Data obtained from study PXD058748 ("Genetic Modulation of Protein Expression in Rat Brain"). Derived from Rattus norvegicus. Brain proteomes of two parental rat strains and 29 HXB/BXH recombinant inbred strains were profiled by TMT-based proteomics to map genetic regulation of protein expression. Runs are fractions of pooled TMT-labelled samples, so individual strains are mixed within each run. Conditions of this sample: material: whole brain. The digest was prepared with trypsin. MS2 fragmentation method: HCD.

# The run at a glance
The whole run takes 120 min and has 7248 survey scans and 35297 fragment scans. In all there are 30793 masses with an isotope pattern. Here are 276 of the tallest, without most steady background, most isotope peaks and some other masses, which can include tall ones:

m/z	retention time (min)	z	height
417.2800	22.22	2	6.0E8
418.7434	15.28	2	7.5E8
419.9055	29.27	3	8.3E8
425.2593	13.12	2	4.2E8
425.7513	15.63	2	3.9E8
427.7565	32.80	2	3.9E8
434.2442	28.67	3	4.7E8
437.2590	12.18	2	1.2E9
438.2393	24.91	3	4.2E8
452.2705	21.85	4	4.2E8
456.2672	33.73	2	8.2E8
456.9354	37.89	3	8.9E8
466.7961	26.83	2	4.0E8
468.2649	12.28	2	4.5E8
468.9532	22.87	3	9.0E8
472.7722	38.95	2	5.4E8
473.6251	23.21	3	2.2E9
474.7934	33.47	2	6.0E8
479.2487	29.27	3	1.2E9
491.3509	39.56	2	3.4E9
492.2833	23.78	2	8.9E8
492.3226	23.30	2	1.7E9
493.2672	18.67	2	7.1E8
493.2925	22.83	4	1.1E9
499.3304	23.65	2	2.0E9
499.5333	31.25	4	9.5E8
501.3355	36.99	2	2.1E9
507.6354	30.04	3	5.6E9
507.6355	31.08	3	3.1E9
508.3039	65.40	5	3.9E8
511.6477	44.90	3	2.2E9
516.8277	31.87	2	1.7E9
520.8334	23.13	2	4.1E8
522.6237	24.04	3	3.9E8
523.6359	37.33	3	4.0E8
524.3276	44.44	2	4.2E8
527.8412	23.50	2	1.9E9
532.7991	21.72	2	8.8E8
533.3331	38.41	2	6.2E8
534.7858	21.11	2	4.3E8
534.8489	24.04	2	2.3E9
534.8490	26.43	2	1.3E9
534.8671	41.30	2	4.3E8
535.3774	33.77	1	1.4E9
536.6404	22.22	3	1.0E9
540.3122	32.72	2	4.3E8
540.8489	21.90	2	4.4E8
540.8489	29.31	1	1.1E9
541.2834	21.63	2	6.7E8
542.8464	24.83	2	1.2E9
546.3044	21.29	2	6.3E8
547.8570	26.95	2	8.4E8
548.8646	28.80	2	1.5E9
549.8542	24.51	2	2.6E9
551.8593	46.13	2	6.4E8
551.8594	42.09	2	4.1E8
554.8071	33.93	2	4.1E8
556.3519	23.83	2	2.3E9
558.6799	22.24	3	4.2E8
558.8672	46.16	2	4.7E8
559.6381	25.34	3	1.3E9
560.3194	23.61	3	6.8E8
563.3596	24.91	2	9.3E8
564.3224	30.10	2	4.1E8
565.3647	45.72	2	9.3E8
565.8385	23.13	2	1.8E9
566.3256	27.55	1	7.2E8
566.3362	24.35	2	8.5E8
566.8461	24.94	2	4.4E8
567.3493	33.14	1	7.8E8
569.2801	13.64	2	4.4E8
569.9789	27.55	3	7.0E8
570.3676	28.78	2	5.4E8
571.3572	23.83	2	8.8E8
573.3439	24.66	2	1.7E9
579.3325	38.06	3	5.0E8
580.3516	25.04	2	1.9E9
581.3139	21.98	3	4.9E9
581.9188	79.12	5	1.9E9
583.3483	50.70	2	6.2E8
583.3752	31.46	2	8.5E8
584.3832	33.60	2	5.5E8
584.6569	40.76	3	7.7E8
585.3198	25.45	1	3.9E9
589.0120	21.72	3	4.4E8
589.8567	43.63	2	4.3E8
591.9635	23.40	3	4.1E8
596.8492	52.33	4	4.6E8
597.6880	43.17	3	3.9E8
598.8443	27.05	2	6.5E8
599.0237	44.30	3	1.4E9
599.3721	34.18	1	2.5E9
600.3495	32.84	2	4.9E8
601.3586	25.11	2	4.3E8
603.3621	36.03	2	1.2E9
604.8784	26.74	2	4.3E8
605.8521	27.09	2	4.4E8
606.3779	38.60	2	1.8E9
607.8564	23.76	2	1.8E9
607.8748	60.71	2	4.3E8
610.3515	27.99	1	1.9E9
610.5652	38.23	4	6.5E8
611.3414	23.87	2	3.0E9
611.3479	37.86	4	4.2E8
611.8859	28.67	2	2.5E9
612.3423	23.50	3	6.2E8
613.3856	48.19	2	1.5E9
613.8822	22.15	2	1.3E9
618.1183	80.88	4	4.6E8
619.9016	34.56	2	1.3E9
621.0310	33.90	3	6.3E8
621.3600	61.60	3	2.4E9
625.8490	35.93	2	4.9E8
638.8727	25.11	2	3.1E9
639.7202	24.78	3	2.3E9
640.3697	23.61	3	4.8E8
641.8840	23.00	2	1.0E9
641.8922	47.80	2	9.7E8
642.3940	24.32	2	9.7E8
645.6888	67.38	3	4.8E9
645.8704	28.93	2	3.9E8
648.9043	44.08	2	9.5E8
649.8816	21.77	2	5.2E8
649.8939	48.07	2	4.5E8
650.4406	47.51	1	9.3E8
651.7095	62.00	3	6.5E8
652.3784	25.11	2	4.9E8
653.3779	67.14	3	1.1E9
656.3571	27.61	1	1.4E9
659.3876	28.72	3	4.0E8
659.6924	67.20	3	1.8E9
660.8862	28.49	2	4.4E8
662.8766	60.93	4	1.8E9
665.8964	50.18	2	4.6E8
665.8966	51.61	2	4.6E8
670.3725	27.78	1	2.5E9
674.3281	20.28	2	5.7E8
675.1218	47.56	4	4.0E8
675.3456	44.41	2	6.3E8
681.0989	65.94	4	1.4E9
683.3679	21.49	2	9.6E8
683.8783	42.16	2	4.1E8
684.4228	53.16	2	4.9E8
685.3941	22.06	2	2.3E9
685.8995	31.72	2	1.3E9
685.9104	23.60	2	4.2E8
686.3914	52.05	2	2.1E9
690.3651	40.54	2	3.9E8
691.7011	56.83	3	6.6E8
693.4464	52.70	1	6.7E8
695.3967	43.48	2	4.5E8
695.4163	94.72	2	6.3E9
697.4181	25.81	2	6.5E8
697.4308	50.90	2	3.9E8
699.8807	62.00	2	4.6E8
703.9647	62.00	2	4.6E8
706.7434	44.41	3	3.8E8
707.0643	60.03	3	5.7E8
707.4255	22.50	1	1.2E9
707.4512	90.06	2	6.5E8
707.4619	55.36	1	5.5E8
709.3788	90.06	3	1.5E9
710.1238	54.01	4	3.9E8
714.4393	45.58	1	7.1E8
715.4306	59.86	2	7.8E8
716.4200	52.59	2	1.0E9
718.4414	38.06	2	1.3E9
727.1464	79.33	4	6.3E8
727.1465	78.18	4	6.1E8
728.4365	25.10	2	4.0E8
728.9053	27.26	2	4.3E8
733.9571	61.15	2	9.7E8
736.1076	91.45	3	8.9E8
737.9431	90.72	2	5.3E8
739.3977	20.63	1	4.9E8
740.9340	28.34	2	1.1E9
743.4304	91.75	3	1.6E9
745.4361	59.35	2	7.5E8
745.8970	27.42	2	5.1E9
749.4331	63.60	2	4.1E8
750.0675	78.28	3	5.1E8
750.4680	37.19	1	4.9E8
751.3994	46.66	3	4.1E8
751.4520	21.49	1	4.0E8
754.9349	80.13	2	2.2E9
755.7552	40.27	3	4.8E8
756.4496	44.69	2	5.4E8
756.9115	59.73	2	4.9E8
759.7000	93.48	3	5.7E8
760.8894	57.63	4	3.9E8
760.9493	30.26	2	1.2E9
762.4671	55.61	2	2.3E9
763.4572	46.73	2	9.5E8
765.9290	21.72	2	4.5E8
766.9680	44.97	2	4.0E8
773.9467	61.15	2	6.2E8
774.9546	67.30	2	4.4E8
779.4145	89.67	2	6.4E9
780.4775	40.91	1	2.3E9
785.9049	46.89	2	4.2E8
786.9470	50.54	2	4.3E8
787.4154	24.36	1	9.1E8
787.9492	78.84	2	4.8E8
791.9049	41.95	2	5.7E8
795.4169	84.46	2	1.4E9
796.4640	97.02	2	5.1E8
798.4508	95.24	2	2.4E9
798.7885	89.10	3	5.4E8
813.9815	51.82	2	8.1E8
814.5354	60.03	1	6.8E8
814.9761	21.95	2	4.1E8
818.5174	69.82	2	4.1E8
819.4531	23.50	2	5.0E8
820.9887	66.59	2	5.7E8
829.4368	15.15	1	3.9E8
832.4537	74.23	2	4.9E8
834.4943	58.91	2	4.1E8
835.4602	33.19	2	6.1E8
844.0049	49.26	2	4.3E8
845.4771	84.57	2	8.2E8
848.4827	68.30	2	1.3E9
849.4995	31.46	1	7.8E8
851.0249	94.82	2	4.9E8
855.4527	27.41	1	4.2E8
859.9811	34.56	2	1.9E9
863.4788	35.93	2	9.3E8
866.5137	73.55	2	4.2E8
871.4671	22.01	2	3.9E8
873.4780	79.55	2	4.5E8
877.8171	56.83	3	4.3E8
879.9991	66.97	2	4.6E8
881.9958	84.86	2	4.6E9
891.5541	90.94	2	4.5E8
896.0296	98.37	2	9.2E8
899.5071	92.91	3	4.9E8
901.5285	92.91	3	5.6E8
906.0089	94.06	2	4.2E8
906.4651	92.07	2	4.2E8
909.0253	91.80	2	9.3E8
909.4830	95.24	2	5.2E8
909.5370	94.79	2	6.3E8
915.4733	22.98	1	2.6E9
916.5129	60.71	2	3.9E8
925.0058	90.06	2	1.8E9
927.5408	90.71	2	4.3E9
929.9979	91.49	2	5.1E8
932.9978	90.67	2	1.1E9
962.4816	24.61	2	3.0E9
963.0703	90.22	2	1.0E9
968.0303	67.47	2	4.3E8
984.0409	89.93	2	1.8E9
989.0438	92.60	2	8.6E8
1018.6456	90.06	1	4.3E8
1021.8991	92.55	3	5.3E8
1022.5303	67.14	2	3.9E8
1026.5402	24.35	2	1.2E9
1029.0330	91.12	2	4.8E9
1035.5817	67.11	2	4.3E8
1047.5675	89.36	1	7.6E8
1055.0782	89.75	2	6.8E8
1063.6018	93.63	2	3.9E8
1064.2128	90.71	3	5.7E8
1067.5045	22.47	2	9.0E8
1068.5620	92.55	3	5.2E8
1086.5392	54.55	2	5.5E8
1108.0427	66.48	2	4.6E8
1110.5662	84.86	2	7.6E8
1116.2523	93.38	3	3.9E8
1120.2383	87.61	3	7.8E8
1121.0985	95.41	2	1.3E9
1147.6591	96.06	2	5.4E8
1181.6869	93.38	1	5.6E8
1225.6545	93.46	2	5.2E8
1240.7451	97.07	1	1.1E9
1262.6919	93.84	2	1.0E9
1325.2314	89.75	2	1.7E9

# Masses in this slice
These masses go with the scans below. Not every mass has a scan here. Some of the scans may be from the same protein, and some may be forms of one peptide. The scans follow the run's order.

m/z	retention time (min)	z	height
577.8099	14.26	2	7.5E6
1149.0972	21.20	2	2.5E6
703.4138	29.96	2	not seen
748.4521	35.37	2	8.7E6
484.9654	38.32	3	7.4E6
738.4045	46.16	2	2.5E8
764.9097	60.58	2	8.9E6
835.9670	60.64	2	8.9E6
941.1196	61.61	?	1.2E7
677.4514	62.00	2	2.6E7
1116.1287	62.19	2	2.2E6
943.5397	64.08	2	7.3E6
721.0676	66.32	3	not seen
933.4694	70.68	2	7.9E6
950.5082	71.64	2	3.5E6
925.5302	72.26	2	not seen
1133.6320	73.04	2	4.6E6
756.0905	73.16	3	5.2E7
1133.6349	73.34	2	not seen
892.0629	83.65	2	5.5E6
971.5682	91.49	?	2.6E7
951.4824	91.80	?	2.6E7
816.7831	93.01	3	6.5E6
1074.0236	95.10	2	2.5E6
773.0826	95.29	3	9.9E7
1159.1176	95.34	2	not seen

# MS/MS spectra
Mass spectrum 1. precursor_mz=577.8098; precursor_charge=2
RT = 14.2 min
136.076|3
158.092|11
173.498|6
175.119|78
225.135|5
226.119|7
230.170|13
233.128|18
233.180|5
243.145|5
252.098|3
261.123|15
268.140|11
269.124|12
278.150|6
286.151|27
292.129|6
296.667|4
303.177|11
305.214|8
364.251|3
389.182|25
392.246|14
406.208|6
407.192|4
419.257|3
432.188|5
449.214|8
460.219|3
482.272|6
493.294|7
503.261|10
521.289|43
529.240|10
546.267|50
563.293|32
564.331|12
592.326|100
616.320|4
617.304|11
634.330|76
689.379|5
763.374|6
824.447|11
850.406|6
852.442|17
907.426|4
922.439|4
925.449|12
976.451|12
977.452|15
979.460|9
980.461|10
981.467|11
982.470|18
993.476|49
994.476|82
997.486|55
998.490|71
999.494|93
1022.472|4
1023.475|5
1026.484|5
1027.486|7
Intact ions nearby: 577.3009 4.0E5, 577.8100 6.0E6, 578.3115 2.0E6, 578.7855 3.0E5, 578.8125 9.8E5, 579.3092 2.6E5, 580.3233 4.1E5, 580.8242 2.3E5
Sequence: (tmtpro)-SEAPYQR
ID confidence: 0.99
From: Importin 4 (Predicted), isoform CRA_b (Ipo4, A6KH24)
Assigned peaks: b3 592.326 | y1 175.119 | y5 634.330 | y4-NH3 546.267 | b2 521.289 | y4 563.293 | y2-NH3 286.151 | int(PYQ) 389.182 | int(PY-CO) 233.128 | b5 852.442 | int(PY) 261.123 | b1 392.246 | a3 564.331 | y5-NH3 617.304 | y1-NH3 158.092 | a5 824.447 | y2 303.177 | y3-NH3 449.214 | cleaved tag 305.214 | a2 493.294 | y6 763.374 | int(YQ) 292.129 | b4 689.379 | int(APYQ) 460.219 | imm(Y) 136.076 | a1 364.251

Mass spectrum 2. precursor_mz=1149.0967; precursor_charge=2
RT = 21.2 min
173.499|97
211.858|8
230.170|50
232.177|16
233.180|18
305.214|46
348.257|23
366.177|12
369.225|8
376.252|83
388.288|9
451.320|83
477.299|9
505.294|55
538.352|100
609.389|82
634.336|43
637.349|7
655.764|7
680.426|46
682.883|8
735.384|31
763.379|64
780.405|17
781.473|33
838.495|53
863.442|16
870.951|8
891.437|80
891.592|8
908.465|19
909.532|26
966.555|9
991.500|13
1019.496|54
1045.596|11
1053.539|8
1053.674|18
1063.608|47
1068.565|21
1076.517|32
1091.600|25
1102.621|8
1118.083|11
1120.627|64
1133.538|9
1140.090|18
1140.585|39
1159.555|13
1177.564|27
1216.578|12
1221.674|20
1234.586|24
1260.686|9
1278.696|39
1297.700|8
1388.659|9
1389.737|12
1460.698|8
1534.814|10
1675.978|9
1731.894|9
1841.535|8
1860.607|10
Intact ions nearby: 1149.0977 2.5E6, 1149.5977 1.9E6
Sequence: (tmtpro)-AEEEQQGTGPGAGTAASK(tmtpro)
ID confidence: 0.99
From: Rho GTPase activating protein 45 (Arhgap45, A0ABK0L8V3)
Assigned peaks: y2 538.352 | y1 451.320 | b1 376.252 | y3 609.389 | b5 891.437 | b4 763.379 | y10 1120.627 | b2 505.294 | b6 1019.496 | y6 838.495 | y9 1063.608 | y4 680.426 | cleaved tag 305.214 | b3 634.336 | y12 1278.696 | prec-NH3++ 1140.585 | y5 781.473 | b7 1076.517 | a4 735.384 | b8 1177.564 | y7 909.532 | b9 1234.586 | a1 348.257 | y11 1221.674 | prec-H2O++ 1140.090 | a5 863.442 | a6 991.500 | b8-H2O 1159.555 | y13-NH3 1389.737 | b9-H2O 1216.578 | y9-H2O 1045.596 | y14 1534.814 | y8 966.555 | b11 1388.659 | a2 477.299 | y12-H2O 1260.686 | y10-H2O 1102.621

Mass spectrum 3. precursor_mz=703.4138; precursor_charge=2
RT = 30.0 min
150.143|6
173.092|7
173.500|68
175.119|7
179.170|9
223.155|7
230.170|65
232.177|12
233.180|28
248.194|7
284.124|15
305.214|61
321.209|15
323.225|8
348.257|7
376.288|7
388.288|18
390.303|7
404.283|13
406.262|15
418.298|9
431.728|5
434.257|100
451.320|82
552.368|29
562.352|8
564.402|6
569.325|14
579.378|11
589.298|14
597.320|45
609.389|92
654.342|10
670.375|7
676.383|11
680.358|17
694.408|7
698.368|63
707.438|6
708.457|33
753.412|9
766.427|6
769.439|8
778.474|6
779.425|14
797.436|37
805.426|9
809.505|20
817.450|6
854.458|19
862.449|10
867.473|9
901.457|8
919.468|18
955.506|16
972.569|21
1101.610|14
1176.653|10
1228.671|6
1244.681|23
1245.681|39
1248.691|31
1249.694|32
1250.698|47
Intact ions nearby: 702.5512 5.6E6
Sequence: (tmtpro)-EYTVGTK(tmtpro)
ID confidence: 0.99
From: CUB and Sushi multiple domains 2 (Csmd2, A0ABK0LJ80)
Assigned peaks: b1 434.257 | y3 609.389 | y1 451.320 | b3 698.368 | cleaved tag 305.214 | b2 597.320 | b4 797.436 | y4 708.457 | y2 552.368 | y6 972.569 | y5 809.505 | b5 854.458 | b3-H2O 680.358 | b6 955.506 | a1 406.262 | a2 569.325 | b4-H2O 779.425 | a4 769.439 | prec-H2O++ 694.408 | a3 670.375
Apparently also in the isolation window: (tmtpro)-LEEEGGPGEQAQQK(tmtpro)/3 at m/z 703.38, with y2 579.378 | b3 676.383 | y3 707.438 | y4 778.474 | b4 805.426 | b5 862.449 | b6 919.468

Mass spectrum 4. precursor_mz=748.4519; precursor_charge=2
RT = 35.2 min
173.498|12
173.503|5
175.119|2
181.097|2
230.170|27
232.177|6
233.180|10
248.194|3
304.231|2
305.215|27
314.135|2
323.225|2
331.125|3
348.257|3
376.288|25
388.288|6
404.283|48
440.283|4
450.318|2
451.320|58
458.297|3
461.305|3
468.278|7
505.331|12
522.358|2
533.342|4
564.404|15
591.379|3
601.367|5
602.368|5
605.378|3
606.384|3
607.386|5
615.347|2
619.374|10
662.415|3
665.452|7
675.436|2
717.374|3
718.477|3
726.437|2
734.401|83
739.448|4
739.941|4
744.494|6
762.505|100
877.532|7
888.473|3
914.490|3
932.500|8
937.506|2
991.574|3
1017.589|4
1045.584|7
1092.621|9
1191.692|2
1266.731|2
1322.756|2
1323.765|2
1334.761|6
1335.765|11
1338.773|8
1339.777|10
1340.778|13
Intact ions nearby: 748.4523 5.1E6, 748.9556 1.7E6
Sequence: (tmtpro)-VTNDPTIK(tmtpro)
ID confidence: 0.99
From: Microtubule-associated protein 7 (Map7, A0ABK0L9L9)
Assigned peaks: y4 762.505 | b4 734.401 | y1 451.320 | b1 404.283 | cleaved tag 305.215 | a1 376.288 | y2 564.404 | b2 505.331 | b3 619.374 | y7 1092.621 | b6 932.500 | b7 1045.584 | y5 877.532 | y3 665.452 | y4-H2O 744.494 | b3-H2O 601.367 | prec-NH3++ 739.941 | prec-H2O++ 739.448 | a7 1017.589 | b6-H2O 914.490 | y6 991.574 | a3 591.379 | b4-NH3 717.374 | int(TND) 331.125 | int(DPT) 314.135

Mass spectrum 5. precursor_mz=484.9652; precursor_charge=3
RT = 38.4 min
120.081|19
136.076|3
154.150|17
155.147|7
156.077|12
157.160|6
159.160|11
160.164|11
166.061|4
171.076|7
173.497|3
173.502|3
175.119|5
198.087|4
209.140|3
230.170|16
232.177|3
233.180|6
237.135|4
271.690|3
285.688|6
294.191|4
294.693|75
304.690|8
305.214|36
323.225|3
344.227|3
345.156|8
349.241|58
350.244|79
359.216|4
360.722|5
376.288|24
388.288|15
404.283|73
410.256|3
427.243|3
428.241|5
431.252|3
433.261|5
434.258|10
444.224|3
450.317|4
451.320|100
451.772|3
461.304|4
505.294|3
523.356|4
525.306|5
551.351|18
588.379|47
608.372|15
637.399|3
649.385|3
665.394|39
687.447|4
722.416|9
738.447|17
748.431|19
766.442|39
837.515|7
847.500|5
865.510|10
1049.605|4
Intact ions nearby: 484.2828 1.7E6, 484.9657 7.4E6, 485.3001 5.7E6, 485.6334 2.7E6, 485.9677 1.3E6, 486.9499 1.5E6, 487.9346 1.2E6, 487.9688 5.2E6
Sequence: (tmtpro)-VFGGTVHK(tmtpro)
ID confidence: 0.99
From: GMP synthase [glutamine-hydrolyzing] (Gmps, Q4V7C6)
Assigned peaks: y1 451.320 | y2++ 294.693 | b1 404.283 | y2 588.379 | b5 766.442 | b4 665.394 | cleaved tag 305.214 | a1 376.288 | b5-H2O 748.431 | imm(F) 120.081 | b2 551.351 | a5 738.447 | b3 608.372 | b6 865.510 | a6 837.515 | y7++ 525.306 | b6-H2O 847.500 | y3 687.447 | int(VH) 237.135 | y7 1049.605 | a2 523.356 | int(VH-CO) 209.140 | y3++ 344.227 | a4 637.399 | y6++ 451.772

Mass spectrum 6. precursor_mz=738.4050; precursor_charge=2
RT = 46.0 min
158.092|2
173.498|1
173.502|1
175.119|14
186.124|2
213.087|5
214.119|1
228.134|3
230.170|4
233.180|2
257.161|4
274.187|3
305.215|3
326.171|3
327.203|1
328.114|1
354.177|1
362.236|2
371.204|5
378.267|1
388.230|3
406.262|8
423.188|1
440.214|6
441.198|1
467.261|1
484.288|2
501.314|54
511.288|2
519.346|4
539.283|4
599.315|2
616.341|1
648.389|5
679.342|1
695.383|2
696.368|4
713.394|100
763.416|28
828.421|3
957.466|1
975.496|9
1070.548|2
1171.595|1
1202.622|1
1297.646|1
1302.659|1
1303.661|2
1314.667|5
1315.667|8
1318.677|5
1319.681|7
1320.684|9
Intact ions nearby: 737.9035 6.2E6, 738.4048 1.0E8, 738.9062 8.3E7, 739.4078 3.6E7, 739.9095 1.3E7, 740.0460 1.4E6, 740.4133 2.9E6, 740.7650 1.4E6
Sequence: (tmtpro)-TLEDPDLNVR
ID confidence: 0.99
From: Cullin-associated NEDD8-dissociated protein 1 (Cand1, P97536)
Assigned peaks: y6 713.394 | y4 501.314 | b4 763.416 | y1 175.119 | b6 975.496 | b1 406.262 | int(PDLN) 440.214 | b3 648.389 | int(DP) 213.087 | y3-NH3 371.204 | y6-NH3 696.368 | y2-NH3 257.161 | int(PDLNV) 539.283 | b2 519.346 | y3 388.230 | y7 828.421 | y2 274.187 | cleaved tag 305.215 | int(LN) 228.134 | int(PDL) 326.171 | y1-NH3 158.092 | y4-NH3 484.288 | int(NV-CO) 186.124 | y5-NH3 599.315 | y9 1070.548 | y6-H2O 695.383 | int(DPD) 328.114 | a1 378.267 | int(LNV) 327.203 | int(NV) 214.119 | y5 616.341 | y8 957.466 | b8 1202.622 | int(DPDL) 441.198

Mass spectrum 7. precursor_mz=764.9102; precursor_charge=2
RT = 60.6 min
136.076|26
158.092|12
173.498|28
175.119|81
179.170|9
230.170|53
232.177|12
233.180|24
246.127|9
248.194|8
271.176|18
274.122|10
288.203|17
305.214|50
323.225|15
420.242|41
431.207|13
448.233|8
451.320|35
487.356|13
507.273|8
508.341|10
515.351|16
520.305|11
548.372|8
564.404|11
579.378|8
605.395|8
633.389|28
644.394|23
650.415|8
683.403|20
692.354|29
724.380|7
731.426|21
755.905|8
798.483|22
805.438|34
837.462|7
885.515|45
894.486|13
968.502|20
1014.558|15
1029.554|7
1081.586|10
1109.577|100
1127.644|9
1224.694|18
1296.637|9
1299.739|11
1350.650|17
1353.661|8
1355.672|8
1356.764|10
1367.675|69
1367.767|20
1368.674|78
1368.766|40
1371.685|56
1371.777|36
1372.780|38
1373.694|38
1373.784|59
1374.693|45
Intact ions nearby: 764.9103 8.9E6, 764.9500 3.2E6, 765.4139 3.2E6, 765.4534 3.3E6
Sequence: (tmtpro)-DSQGLYLC(cam)LR
ID confidence: 0.99
From: Repulsive guidance molecule BMP co-receptor a (Rgma, D4A188)
Assigned peaks: y9 1109.577 | y1 175.119 | cleaved tag 305.214 | b1 420.242 | b5 805.438 | b4 692.354 | imm(Y) 136.076 | b6 968.502 | y2-NH3 271.176 | y2 288.203 | y7 894.486 | y3-NH3 431.207 | y1-NH3 158.092 | b7 1081.586 | y3 448.233 | prec-H2O++ 755.905 | b2 507.273 | y5 724.380 | y6 837.462

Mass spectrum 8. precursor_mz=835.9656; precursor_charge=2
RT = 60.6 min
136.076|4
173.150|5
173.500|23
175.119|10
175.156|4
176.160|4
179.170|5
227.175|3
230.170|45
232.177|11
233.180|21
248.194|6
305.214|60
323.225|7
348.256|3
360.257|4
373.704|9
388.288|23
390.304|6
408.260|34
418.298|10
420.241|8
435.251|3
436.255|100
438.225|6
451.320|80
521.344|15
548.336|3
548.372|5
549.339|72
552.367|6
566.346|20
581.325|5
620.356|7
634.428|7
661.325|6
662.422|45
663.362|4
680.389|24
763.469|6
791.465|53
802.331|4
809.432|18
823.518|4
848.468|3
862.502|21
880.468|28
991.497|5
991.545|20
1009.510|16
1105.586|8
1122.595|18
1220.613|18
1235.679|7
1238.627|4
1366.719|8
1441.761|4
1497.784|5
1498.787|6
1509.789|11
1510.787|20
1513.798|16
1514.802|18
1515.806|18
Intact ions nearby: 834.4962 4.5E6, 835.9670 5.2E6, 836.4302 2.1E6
Sequence: (tmtpro)-MLLEAENDK(tmtpro)
ID confidence: 0.99
From: FRY microtubule binding protein (Fry, A0A096MKB4)
Assigned peaks: b1 436.255 | y1 451.320 | b2 549.339 | cleaved tag 305.214 | b4 791.465 | b3 662.422 | a1 408.260 | y5 880.468 | y3 680.389 | b5 862.502 | y2 566.346 | b6 991.545 | b8 1220.613 | y4 809.432 | y7 1122.595 | y6 1009.510 | a2 521.344 | b7 1105.586 | y8 1235.679 | a3 634.428 | a4 763.469 | y6-H2O 991.497 | y3-NH3 663.362 | y2-H2O 548.336 | int(LL) 227.175

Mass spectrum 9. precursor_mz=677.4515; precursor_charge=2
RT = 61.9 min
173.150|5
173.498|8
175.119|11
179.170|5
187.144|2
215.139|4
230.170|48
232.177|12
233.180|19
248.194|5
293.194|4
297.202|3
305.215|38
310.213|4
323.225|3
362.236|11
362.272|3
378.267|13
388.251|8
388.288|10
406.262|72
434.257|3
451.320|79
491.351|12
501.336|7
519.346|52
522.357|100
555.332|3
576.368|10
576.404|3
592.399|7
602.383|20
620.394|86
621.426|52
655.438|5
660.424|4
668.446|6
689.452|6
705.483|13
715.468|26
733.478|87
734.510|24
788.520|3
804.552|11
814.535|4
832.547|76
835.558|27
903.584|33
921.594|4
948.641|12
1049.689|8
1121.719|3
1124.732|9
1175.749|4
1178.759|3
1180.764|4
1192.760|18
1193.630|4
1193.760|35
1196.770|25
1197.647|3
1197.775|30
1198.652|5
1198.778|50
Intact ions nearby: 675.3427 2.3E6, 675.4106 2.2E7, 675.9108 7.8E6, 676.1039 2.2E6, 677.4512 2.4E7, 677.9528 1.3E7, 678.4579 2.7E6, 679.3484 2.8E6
Sequence: (tmtpro)-TLTLVAK(tmtpro)
ID confidence: 0.99
From: Ras GTPase-activating protein 1 (Rasa1, P50904)
Assigned peaks: y2 522.357 | b4 733.478 | b3 620.394 | y1 451.320 | b5 832.547 | b1 406.262 | b2 519.346 | y3 621.426 | cleaved tag 305.215 | b6 903.584 | y5 835.558 | b4-H2O 715.468 | y4 734.510 | b3-H2O 602.383 | a1 378.267 | a4 705.483 | y6 948.641 | a2 491.351 | a5 804.552 | a3 592.399 | b2-H2O 501.336 | prec-H2O++ 668.446 | int(LT) 215.139 | b5-H2O 814.535 | int(LT-CO) 187.144

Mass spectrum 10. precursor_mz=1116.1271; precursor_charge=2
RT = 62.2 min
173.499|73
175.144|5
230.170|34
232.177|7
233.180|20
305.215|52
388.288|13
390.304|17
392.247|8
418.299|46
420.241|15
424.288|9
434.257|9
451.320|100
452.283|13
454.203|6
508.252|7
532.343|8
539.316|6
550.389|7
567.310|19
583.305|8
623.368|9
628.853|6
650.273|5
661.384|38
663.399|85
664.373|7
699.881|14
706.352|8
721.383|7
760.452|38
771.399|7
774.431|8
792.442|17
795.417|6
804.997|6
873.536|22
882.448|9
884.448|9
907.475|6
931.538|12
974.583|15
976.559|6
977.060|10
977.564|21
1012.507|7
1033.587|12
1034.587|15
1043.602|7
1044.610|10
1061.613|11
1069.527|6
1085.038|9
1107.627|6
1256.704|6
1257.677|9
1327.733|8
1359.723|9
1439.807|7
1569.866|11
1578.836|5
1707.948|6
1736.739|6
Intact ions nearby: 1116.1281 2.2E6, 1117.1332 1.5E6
Sequence: (tmtpro)-LNEVITSHGAIEPDK(tmtpro)
ID confidence: 0.99
From: Glycylpeptide N-tetradecanoyltransferase (Nmt2, A0A8I5ZLL5)
Assigned peaks: y1 451.320 | y3 663.399 | cleaved tag 305.215 | b1 418.299 | b4 760.452 | b3 661.384 | b5 873.536 | a1 390.304 | y4 792.442 | b6 974.583 | y7 isotope 1034.587 | y7 1033.587 | b7 1061.613 | y9 1257.677 | b2 532.343 | y4-H2O 774.431 | b11 1439.807 | b7-H2O 1043.602 | y6 976.559

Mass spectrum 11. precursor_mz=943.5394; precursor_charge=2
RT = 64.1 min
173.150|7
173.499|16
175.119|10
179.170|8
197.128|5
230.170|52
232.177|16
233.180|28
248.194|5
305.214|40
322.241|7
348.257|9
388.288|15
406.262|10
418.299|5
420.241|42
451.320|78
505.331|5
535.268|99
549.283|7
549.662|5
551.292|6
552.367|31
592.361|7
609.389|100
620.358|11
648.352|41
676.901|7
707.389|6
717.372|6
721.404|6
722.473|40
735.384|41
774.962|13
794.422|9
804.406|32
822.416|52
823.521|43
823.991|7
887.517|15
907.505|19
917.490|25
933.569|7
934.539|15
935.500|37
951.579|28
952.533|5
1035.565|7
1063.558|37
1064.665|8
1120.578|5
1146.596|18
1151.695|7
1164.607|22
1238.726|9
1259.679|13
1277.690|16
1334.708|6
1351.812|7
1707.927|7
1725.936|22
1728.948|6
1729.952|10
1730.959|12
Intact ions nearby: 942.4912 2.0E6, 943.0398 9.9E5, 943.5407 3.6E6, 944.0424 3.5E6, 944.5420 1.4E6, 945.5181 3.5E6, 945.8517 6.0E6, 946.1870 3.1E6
Sequence: (tmtpro)-DDLSSIQTLGTK(tmtpro)
ID confidence: 0.99
From: Integrin beta-3 (Itgb3, Q8R2H2)
Assigned peaks: y3 609.389 | b2 535.268 | y1 451.320 | b5 822.416 | y5 823.521 | b1 420.241 | b4 735.384 | b3 648.352 | y4 722.473 | cleaved tag 305.214 | b7 1063.558 | b6 935.500 | b5-H2O 804.406 | y2 552.367 | y6 951.579 | b6-H2O 917.490 | b8 1164.607 | a6 907.505 | b8-H2O 1146.596 | b9 1277.690 | prec-H2O++ 934.539 | b9-H2O 1259.679 | a3 620.358 | a5 794.422 | y9 1238.726 | y7 1064.665 | y10 1351.812 | y6-H2O 933.569 | y8 1151.695 | a7 1035.565 | y3-NH3 592.361 | b10 1334.708 | b4-H2O 717.372 | a4 707.389

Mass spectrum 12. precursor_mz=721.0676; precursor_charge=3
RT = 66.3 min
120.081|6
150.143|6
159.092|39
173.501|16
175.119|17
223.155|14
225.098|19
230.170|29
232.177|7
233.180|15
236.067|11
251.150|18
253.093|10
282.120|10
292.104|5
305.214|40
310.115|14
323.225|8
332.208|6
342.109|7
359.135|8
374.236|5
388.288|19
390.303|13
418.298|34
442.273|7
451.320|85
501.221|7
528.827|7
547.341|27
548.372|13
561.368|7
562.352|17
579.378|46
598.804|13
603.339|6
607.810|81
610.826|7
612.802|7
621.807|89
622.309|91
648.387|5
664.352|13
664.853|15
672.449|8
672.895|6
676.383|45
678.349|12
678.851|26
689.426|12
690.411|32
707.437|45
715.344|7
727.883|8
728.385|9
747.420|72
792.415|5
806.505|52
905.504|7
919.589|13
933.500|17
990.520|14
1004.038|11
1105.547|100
Sequence: (tmtpro)-LEEAWGDHLVQQK(tmtpro)
ID confidence: 0.99
From: Intraflagellar transport protein 172 homolog (Ift172, Q9JKU3)
Assigned peaks: b7 1105.547 | b8++ isotope 622.309 | b8++ 621.807 | y1 451.320 | b4 747.420 | y4 806.505 | y2 579.378 | b3 676.383 | y3 707.437 | cleaved tag 305.214 | imm(W) 159.092 | b1 418.298 | y3-NH3 690.411 | b2 547.341 | int(DH-CO) 225.098 | int(HL) 251.150 | b5 933.500 | y2-NH3 562.352 | int(GDH) 310.115 | int(HL-CO) 223.155 | b6 990.520 | a1 390.303 | y5 919.589 | b9++ 678.349 | y3-H2O 689.426 | int(DH) 253.093 | b10++ isotope 728.385 | b10++ 727.883 | int(WGD) 359.135 | y2-H2O 561.368 | y6++ 528.827 | b8-H2O++ 612.802 | a5 905.504 | a3 648.387

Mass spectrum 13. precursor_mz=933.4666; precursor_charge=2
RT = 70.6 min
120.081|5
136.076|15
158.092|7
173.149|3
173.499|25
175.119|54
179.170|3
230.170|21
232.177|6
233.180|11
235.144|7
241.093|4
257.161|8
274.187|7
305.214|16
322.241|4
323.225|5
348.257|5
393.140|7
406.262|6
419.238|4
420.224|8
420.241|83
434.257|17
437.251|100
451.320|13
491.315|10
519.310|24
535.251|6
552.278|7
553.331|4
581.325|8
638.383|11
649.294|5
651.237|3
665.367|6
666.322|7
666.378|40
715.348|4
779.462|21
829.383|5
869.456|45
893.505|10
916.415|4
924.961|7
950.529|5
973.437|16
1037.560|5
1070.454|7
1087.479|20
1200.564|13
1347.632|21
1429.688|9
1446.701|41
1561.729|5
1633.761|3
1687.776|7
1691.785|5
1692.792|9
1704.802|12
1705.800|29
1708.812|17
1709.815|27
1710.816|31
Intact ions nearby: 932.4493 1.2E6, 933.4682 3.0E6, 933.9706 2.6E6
Sequence: (tmtpro)-DVFLNGSYNDYVR
ID confidence: 0.99
From: YTH domain-containing protein 1 (Ythdc1, Q9QY02)
Assigned peaks: y3 437.251 | b1 420.241 | y1 175.119 | y12 1446.701 | b3 666.378 | b2 519.310 | y11 1347.632 | b4 779.462 | y9 1087.479 | cleaved tag 305.214 | y8 973.437 | imm(Y) 136.076 | y10 1200.564 | a3 638.383 | a2 491.315 | b5 893.505 | b10 1429.688 | y2-NH3 257.161 | y3-NH3 420.224 | y9-NH3 1070.454 | y1-NH3 158.092 | prec-NH3++ 924.961 | y4 552.278 | int(YND) 393.140 | y5 666.322 | y2 274.187 | y4-NH3 535.251 | b7 1037.560 | imm(F) 120.081 | b6 950.529 | y6 829.383 | y5-NH3 649.294 | y3-H2O 419.238 | y7 916.415

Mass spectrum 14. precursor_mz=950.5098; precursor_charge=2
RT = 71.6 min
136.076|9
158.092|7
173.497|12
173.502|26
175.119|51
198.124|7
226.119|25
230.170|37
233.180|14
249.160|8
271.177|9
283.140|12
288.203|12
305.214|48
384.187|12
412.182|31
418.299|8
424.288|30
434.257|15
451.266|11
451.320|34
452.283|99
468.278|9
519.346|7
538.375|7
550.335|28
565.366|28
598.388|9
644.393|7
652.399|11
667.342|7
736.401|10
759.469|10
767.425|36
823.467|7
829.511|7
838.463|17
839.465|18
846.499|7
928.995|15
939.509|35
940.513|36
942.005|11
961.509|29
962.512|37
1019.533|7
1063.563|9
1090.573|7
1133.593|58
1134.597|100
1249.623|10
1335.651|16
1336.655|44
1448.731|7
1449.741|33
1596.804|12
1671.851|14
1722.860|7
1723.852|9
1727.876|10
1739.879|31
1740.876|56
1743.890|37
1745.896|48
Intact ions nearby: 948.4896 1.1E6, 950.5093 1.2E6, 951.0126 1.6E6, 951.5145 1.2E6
Sequence: (tmtpro)-FISDATPQGEVYLR
ID confidence: 0.99
From: TBC1 domain family member 7 (Tbc1d7, A0ABK0M1L8)
Assigned peaks: b1 452.283 | y10 1133.593 | y1 175.119 | cleaved tag 305.214 | b4 767.425 | b6 isotope 940.513 | b6 939.509 | b11 1449.741 | int(PQGE) 412.182 | a1 424.288 | y8 961.509 | y4 550.335 | b2 565.366 | b5 838.463 | y12 1335.651 | int(PQG) 283.140 | y2 288.203 | int(TPQG) 384.187 | prec-NH3++ 942.005 | y3 451.266 | b3 652.399 | y6 736.401 | imm(Y) 136.076 | y2-NH3 271.177 | y13 1448.731 | y1-NH3 158.092

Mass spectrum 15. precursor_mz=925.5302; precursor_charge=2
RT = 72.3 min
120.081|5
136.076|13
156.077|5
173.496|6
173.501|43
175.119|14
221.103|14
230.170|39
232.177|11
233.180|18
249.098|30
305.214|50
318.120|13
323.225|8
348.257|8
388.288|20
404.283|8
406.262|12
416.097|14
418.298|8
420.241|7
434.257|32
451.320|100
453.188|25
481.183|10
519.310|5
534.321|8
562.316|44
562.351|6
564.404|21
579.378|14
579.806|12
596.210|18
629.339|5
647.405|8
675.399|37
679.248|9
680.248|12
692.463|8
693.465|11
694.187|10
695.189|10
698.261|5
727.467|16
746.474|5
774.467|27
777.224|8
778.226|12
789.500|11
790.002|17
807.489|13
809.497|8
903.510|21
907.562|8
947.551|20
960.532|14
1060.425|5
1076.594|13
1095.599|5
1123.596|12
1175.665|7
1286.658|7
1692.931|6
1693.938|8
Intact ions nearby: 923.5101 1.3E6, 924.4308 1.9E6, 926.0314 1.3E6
Sequence: (tmtpro)-EQIVEGYYLK(tmtpro)
ID confidence: 0.99
From: Ras GTPase-activating protein 1 (Rasa1, P50904)
Assigned peaks: y1 451.320 | cleaved tag 305.214 | b2 562.316 | b3 675.399 | b1 434.257 | b4 774.467 | y2 564.404 | b5 903.510 | y5 947.551 | y3 727.467 | b6 960.532 | y6 1076.594 | imm(Y) 136.076 | a1 406.262 | b7 1123.596 | a3 647.405 | a2 534.321 | y7 1175.665 | b8 1286.658 | a7 1095.599 | a4 746.474

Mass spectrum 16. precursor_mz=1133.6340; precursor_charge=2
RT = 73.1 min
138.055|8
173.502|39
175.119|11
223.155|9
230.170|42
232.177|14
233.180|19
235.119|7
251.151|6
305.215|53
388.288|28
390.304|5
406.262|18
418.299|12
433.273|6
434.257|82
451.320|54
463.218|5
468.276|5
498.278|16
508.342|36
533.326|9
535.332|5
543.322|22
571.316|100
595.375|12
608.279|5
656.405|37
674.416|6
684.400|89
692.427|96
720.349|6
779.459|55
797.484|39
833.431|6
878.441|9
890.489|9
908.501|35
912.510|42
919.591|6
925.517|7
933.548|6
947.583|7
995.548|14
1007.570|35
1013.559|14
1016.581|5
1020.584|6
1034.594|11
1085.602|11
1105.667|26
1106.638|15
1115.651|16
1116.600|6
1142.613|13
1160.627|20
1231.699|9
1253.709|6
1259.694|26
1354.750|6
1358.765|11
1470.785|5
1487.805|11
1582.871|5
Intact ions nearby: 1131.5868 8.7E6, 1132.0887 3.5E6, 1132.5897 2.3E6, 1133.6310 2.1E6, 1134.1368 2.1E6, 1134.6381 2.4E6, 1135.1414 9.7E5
Sequence: (tmtpro)-EHIIDTFVVESPSGK(tmtpro)
ID confidence: 0.99
From: Glycylpeptide N-tetradecanoyltransferase (Nmt2, A0A8I5ZLL5)
Assigned peaks: b2 571.316 | y4 692.427 | b3 684.400 | b1 434.257 | y5 779.459 | y1 451.320 | cleaved tag 305.215 | b5 912.510 | b4 797.484 | a3 656.405 | y2 508.342 | y6 908.501 | y7 1007.570 | b8 1259.694 | a2 543.322 | b7 1160.627 | a1 406.262 | y8 1106.638 | b6 1013.559 | b6-H2O 995.548 | b7-H2O 1142.613 | y3 595.375 | b10 1487.805 | b9 1358.765 | y6-H2O 890.489 | int(HI-CO) 223.155 | a8 1231.699 | int(HI) 251.151 | y10 1354.750 | y9 1253.709 | y4-H2O 674.416 | y12 1582.871 | int(DTFV) 463.218

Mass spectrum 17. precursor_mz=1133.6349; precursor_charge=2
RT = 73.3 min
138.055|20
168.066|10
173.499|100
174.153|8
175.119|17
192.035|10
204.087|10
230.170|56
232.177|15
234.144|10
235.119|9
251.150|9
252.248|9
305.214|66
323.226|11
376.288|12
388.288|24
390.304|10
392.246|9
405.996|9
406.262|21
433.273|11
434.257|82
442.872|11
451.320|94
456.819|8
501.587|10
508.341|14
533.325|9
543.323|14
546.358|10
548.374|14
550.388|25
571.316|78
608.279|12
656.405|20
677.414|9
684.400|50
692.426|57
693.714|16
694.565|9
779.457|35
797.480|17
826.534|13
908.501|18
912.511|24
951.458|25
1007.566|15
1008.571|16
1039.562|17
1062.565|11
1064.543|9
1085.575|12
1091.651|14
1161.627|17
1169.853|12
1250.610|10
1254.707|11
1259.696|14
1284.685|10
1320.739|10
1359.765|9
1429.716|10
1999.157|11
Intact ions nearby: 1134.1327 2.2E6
The same precursor as scan 16 and at about the same time. Recurring here: scan 16's b5, b8, y1, y2, y4, y5, y6 and y7.
Sequence: (tmtpro)-EHIIDTFVVESPSGK(tmtpro)
ID confidence: 0.99
From: Glycylpeptide N-tetradecanoyltransferase (Nmt2, A0A8I5ZLL5)
Assigned peaks: y1 451.320 | b1 434.257 | b2 571.316 | cleaved tag 305.214 | y4 692.426 | b3 684.400 | y5 779.457 | b5 912.511 | a1 406.262 | a3 656.405 | y6 908.501 | b4 797.480 | y7 isotope 1008.571 | y7 1007.566 | a2 543.323 | y2 508.341 | b8 1259.696 | int(HI) 251.150

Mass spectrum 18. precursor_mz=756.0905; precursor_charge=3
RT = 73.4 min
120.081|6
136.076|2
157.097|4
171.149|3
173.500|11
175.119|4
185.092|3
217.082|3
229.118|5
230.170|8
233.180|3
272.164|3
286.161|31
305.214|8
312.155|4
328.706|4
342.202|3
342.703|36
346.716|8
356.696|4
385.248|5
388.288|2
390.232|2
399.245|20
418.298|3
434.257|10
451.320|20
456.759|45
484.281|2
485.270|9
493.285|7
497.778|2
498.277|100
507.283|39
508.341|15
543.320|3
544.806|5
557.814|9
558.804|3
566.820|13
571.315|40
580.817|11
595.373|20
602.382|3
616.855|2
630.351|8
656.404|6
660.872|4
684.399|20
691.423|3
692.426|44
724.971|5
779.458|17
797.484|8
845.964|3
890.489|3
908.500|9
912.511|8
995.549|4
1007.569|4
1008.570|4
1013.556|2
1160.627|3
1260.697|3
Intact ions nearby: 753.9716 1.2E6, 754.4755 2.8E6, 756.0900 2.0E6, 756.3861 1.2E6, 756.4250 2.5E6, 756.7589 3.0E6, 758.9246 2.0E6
Same neutral mass as scan 16, in a different charge state and at about the same time. Recurring here: that scan's b7, y1, y2, y3, y4, y5, y6 and y7.
Sequence: (tmtpro)-EHIIDTFVVESPSGK(tmtpro)
ID confidence: 0.99
From: Glycylpeptide N-tetradecanoyltransferase (Nmt2, A0A8I5ZLL5)
Assigned peaks: b6-H2O++ 498.277 | b5++ 456.759 | y4 692.426 | b2 571.315 | b6++ 507.283 | b3++ 342.703 | b2++ 286.161 | y3 595.373 | b3 684.399 | b4++ 399.245 | y1 451.320 | y5 779.458 | y2 508.341 | b7++ 580.817 | b1 434.257 | y6 908.500 | b4 797.484 | y4++ 346.716 | cleaved tag 305.214 | b5 912.511 | b8++ 630.351 | a3 656.404 | imm(F) 120.081 | int(ID) 229.118 | b6-H2O 995.549 | int(SP-CO) 157.097 | y7 isotope 1008.570 | y7 1007.569 | a2 543.320 | b7 1160.627 | int(DT) 217.082 | y6-H2O 890.489 | int(IID) 342.202 | int(SP) 185.092 | b6 1013.556 | y5++ 390.232

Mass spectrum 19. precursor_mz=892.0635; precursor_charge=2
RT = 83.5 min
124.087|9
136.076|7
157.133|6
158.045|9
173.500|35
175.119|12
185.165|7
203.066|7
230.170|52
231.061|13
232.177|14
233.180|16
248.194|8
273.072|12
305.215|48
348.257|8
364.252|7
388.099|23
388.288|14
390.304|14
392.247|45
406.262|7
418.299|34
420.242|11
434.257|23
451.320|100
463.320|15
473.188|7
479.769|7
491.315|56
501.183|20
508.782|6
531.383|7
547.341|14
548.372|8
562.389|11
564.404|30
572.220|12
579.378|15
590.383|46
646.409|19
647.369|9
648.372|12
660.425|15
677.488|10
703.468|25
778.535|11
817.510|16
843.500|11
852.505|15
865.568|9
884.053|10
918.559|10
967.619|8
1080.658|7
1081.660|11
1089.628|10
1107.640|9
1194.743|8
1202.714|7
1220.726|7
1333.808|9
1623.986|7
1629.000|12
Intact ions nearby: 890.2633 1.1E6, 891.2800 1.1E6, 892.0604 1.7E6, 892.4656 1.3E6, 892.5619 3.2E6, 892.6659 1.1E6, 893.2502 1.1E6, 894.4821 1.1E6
Sequence: (tmtpro)-SVVLNTSTLLK(tmtpro)
ID confidence: 0.99
From: E3 ubiquitin-protein ligase TTC3 (Ttc3, D3ZSP7)
Assigned peaks: y1 451.320 | b2 491.315 | cleaved tag 305.215 | b3 590.383 | b1 392.247 | y2 564.404 | b4 703.468 | b5 817.510 | a2 463.320 | a3 562.389 | y4 778.535 | y3 677.488 | b6 918.559 | y5 865.568 | y7 1080.658 | a1 364.252

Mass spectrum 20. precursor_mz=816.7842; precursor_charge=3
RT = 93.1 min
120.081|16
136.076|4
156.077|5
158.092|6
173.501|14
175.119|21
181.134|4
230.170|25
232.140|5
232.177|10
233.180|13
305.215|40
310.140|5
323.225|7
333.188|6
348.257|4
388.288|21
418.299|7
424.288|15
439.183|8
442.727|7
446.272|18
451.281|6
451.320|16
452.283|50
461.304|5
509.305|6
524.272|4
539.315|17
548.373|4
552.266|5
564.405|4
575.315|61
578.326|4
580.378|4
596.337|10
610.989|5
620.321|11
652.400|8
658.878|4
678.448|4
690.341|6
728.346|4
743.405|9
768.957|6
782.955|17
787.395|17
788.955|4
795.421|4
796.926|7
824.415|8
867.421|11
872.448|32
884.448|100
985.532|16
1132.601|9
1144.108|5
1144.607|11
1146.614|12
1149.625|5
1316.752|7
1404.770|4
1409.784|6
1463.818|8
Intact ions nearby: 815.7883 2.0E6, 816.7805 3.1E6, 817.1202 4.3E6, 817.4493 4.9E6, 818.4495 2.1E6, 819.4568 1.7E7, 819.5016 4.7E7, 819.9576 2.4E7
Sequence: (tmtpro)-FGSFEIFK(tmtpro)PPDELTGR
ID confidence: 0.99
From: Selenoprotein O (Selenoo, B2GVA1)
Assigned peaks: y8 884.448 | y5 575.315 | b1 452.283 | cleaved tag 305.215 | b5 872.448 | y1 175.119 | y4 446.272 | b8++ 782.955 | y7 787.395 | imm(F) 120.081 | b6 985.532 | a1 424.288 | y8-NH3 867.421 | b3 596.337 | b7 1132.601 | b4 743.405 | int(PPDE) 439.183 | y10 1463.818 | y8++ 442.727 | y9 1316.752 | y1-NH3 158.092 | b2 509.305 | y3 333.188 | y6 690.341 | int(PPD) 310.140 | y2 232.140 | int(PPDEL) 552.266 | y9++ 658.878 | int(FK(tmtpro)) 580.378 | b3-H2O 578.326 | y11++ 788.955

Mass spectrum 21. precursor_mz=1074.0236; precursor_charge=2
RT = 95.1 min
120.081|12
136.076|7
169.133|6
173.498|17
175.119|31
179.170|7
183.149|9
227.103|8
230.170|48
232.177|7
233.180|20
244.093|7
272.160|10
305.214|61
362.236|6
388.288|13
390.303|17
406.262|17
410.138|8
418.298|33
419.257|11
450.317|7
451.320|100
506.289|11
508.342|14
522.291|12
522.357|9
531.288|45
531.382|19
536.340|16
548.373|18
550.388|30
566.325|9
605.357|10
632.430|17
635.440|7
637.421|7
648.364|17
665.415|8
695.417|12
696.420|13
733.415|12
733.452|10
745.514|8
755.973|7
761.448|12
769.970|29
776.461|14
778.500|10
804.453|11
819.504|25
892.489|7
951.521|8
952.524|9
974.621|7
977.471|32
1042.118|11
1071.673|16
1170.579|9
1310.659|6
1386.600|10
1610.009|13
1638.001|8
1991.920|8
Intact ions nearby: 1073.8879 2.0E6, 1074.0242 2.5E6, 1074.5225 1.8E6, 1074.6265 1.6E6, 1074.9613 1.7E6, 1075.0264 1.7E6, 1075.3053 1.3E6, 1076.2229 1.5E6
Sequence: (tmtpro)-TQNIMYDMISDLNER
ID confidence: 0.99
From: Small conductance calcium-activated potassium channel protein 2 (Kcnn2, P70604)
Assigned peaks: cleaved tag 305.214 | y4 531.288 | y8 977.471 | y1 175.119 | b1 406.262 | b3 648.364 | b4 761.448 | a4 733.452 | y11 1386.600 | b7 1170.579 | b5 892.489 | imm(Y) 136.076

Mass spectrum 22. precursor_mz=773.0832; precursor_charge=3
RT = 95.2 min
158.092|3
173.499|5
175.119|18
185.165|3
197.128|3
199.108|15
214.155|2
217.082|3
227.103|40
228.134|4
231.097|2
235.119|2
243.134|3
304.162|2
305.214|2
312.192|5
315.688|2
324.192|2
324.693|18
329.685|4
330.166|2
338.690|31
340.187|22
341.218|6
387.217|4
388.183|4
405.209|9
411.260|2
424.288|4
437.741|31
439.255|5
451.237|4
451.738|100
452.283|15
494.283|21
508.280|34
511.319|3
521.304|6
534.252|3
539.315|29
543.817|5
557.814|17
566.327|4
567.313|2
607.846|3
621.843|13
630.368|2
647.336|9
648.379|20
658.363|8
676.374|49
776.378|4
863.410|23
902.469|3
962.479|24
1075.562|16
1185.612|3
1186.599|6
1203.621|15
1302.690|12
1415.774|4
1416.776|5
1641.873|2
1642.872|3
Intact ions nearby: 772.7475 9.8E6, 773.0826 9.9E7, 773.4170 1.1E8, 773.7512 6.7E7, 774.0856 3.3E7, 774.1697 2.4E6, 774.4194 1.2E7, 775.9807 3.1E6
Sequence: (tmtpro)-FSHPEIVQLVSELETER
ID confidence: 0.99
From: 5'-deoxynucleotidase HDDC2 (Hddc2, A6JUR8)
Assigned peaks: b5++ 451.738 | b3 676.374 | int(PE) 227.103 | b6++ 508.280 | b3++ 338.690 | b2 539.315 | y8 962.479 | y7 863.410 | int(PEI) 340.187 | a3 648.379 | y1 175.119 | b7++ 557.814 | y9 1075.562 | int(PE-CO) 199.108 | b1 452.283 | y10 1203.621 | b8++ 621.843 | y11 1302.690 | y3 405.209 | y5 647.336 | b3-H2O 658.363 | y10-NH3 1186.599 | b2-H2O 521.304 | int(IVQ) 341.218 | y12 isotope 1416.776 | int(PEIV) 439.255 | int(VQ) 228.134 | y12 1415.774 | y6 776.378 | a1 424.288 | b4++ 387.217 | b3-H2O++ 329.685 | y3-NH3 388.183 | y4 534.252 | b5 902.469 | a2 511.319 | int(SE) 217.082 | int(EI) 243.134 | y10-H2O 1185.612 | y14 isotope 1642.872 | y1-NH3 158.092 | int(ET) 231.097 | cleaved tag 305.214 | int(PEIVQ) 567.313 | y2 304.162 | y14 1641.873 | int(HP) 235.119 | int(SEL) 330.166

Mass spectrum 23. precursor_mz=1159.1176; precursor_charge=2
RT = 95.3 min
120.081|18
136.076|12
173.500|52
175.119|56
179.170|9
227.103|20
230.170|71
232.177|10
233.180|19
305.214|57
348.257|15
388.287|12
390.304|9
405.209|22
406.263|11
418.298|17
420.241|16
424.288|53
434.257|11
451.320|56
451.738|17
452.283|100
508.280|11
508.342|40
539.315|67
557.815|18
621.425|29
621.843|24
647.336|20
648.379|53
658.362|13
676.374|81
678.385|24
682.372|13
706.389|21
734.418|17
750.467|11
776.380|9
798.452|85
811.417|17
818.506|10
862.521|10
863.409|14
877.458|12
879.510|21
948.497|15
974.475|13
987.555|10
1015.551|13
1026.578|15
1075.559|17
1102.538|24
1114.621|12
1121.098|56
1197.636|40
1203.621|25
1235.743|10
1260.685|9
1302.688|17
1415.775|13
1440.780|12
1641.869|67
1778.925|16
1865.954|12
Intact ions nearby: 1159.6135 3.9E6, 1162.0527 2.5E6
The same neutral mass as scan 22, in a different charge state and at about the same time. The peaks in common include that scan's y5, y6, y7, y9, y10, y11, y12 and y14.
Sequence: (tmtpro)-FSHPEIVQLVSELETER
ID confidence: 0.99
From: 5'-deoxynucleotidase HDDC2 (Hddc2, A6JUR8)
Assigned peaks: b1 452.283 | b3 676.374 | b2 539.315 | y14 1641.869 | cleaved tag 305.214 | y1 175.119 | a3 648.379 | a1 424.288 | y10 1203.621 | b8++ 621.843 | b9++ 678.385 | y3 405.209 | y5 647.336 | int(PE) 227.103 | imm(F) 120.081 | y9 1075.559 | y11 1302.688 | y15 1778.925 | y7 863.409 | b6 1015.551 | b3-H2O 658.362 | y12 1415.775 | y16 1865.954 | b7 1114.621 | a6 987.555 | y6 776.380

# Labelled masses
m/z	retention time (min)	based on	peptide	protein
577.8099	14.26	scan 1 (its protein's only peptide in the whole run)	(tmtpro)-SEAPYQR	Ipo4 (rests on one peptide)
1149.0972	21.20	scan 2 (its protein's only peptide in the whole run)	(tmtpro)-AEEEQQGTGPGAGTAASK(tmtpro)	Arhgap45 (rests on one peptide)
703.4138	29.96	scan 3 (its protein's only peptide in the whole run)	(tmtpro)-EYTVGTK(tmtpro)	Csmd2 (rests on one peptide)
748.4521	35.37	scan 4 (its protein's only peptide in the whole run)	(tmtpro)-VTNDPTIK(tmtpro)	Map7 (rests on one peptide)
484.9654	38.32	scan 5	(tmtpro)-VFGGTVHK(tmtpro)	Gmps
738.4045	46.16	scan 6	(tmtpro)-TLEDPDLNVR	Cand1
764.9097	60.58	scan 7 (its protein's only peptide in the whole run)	(tmtpro)-DSQGLYLC(cam)LR	Rgma (rests on one peptide)
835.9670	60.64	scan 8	(tmtpro)-MLLEAENDK(tmtpro)	Fry
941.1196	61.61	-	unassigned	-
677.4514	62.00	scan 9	(tmtpro)-TLTLVAK(tmtpro)	Rasa1
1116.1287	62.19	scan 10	(tmtpro)-LNEVITSHGAIEPDK(tmtpro)	Nmt2
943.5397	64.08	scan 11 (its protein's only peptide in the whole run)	(tmtpro)-DDLSSIQTLGTK(tmtpro)	Itgb3 (rests on one peptide)
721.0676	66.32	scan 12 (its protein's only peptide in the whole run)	(tmtpro)-LEEAWGDHLVQQK(tmtpro)	Ift172 (rests on one peptide)
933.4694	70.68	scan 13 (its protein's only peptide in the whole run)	(tmtpro)-DVFLNGSYNDYVR	Ythdc1 (rests on one peptide)
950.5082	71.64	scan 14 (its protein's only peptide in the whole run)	(tmtpro)-FISDATPQGEVYLR	Tbc1d7 (rests on one peptide)
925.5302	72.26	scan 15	(tmtpro)-EQIVEGYYLK(tmtpro)	Rasa1
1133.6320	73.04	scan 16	(tmtpro)-EHIIDTFVVESPSGK(tmtpro)	Nmt2
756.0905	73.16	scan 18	(tmtpro)-EHIIDTFVVESPSGK(tmtpro)	Nmt2
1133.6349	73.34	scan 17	(tmtpro)-EHIIDTFVVESPSGK(tmtpro)	Nmt2
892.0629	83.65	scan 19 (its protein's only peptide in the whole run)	(tmtpro)-SVVLNTSTLLK(tmtpro)	Ttc3 (rests on one peptide)
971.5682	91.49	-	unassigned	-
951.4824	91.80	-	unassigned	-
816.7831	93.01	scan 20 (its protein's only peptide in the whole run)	(tmtpro)-FGSFEIFK(tmtpro)PPDELTGR	Selenoo (rests on one peptide)
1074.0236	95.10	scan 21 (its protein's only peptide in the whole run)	(tmtpro)-TQNIMYDMISDLNER	Kcnn2 (rests on one peptide)
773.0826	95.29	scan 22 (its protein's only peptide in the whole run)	(tmtpro)-FSHPEIVQLVSELETER	Hddc2 (rests on one peptide)
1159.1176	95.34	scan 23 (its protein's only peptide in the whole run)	(tmtpro)-FSHPEIVQLVSELETER	Hddc2 (rests on one peptide)

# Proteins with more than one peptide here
- Scans 9 and 15: 2 peptides of Ras GTPase-activating protein 1 (Rasa1, P50904). These scans cover residues 420-429 and 920-926 of its 1038 residues.
- Scans 10, 16, 17 and 18: 2 peptides of Glycylpeptide N-tetradecanoyltransferase (Nmt2, A0A8I5ZLL5). These scans cover residues 161-175 and 412-426 of its 529 residues.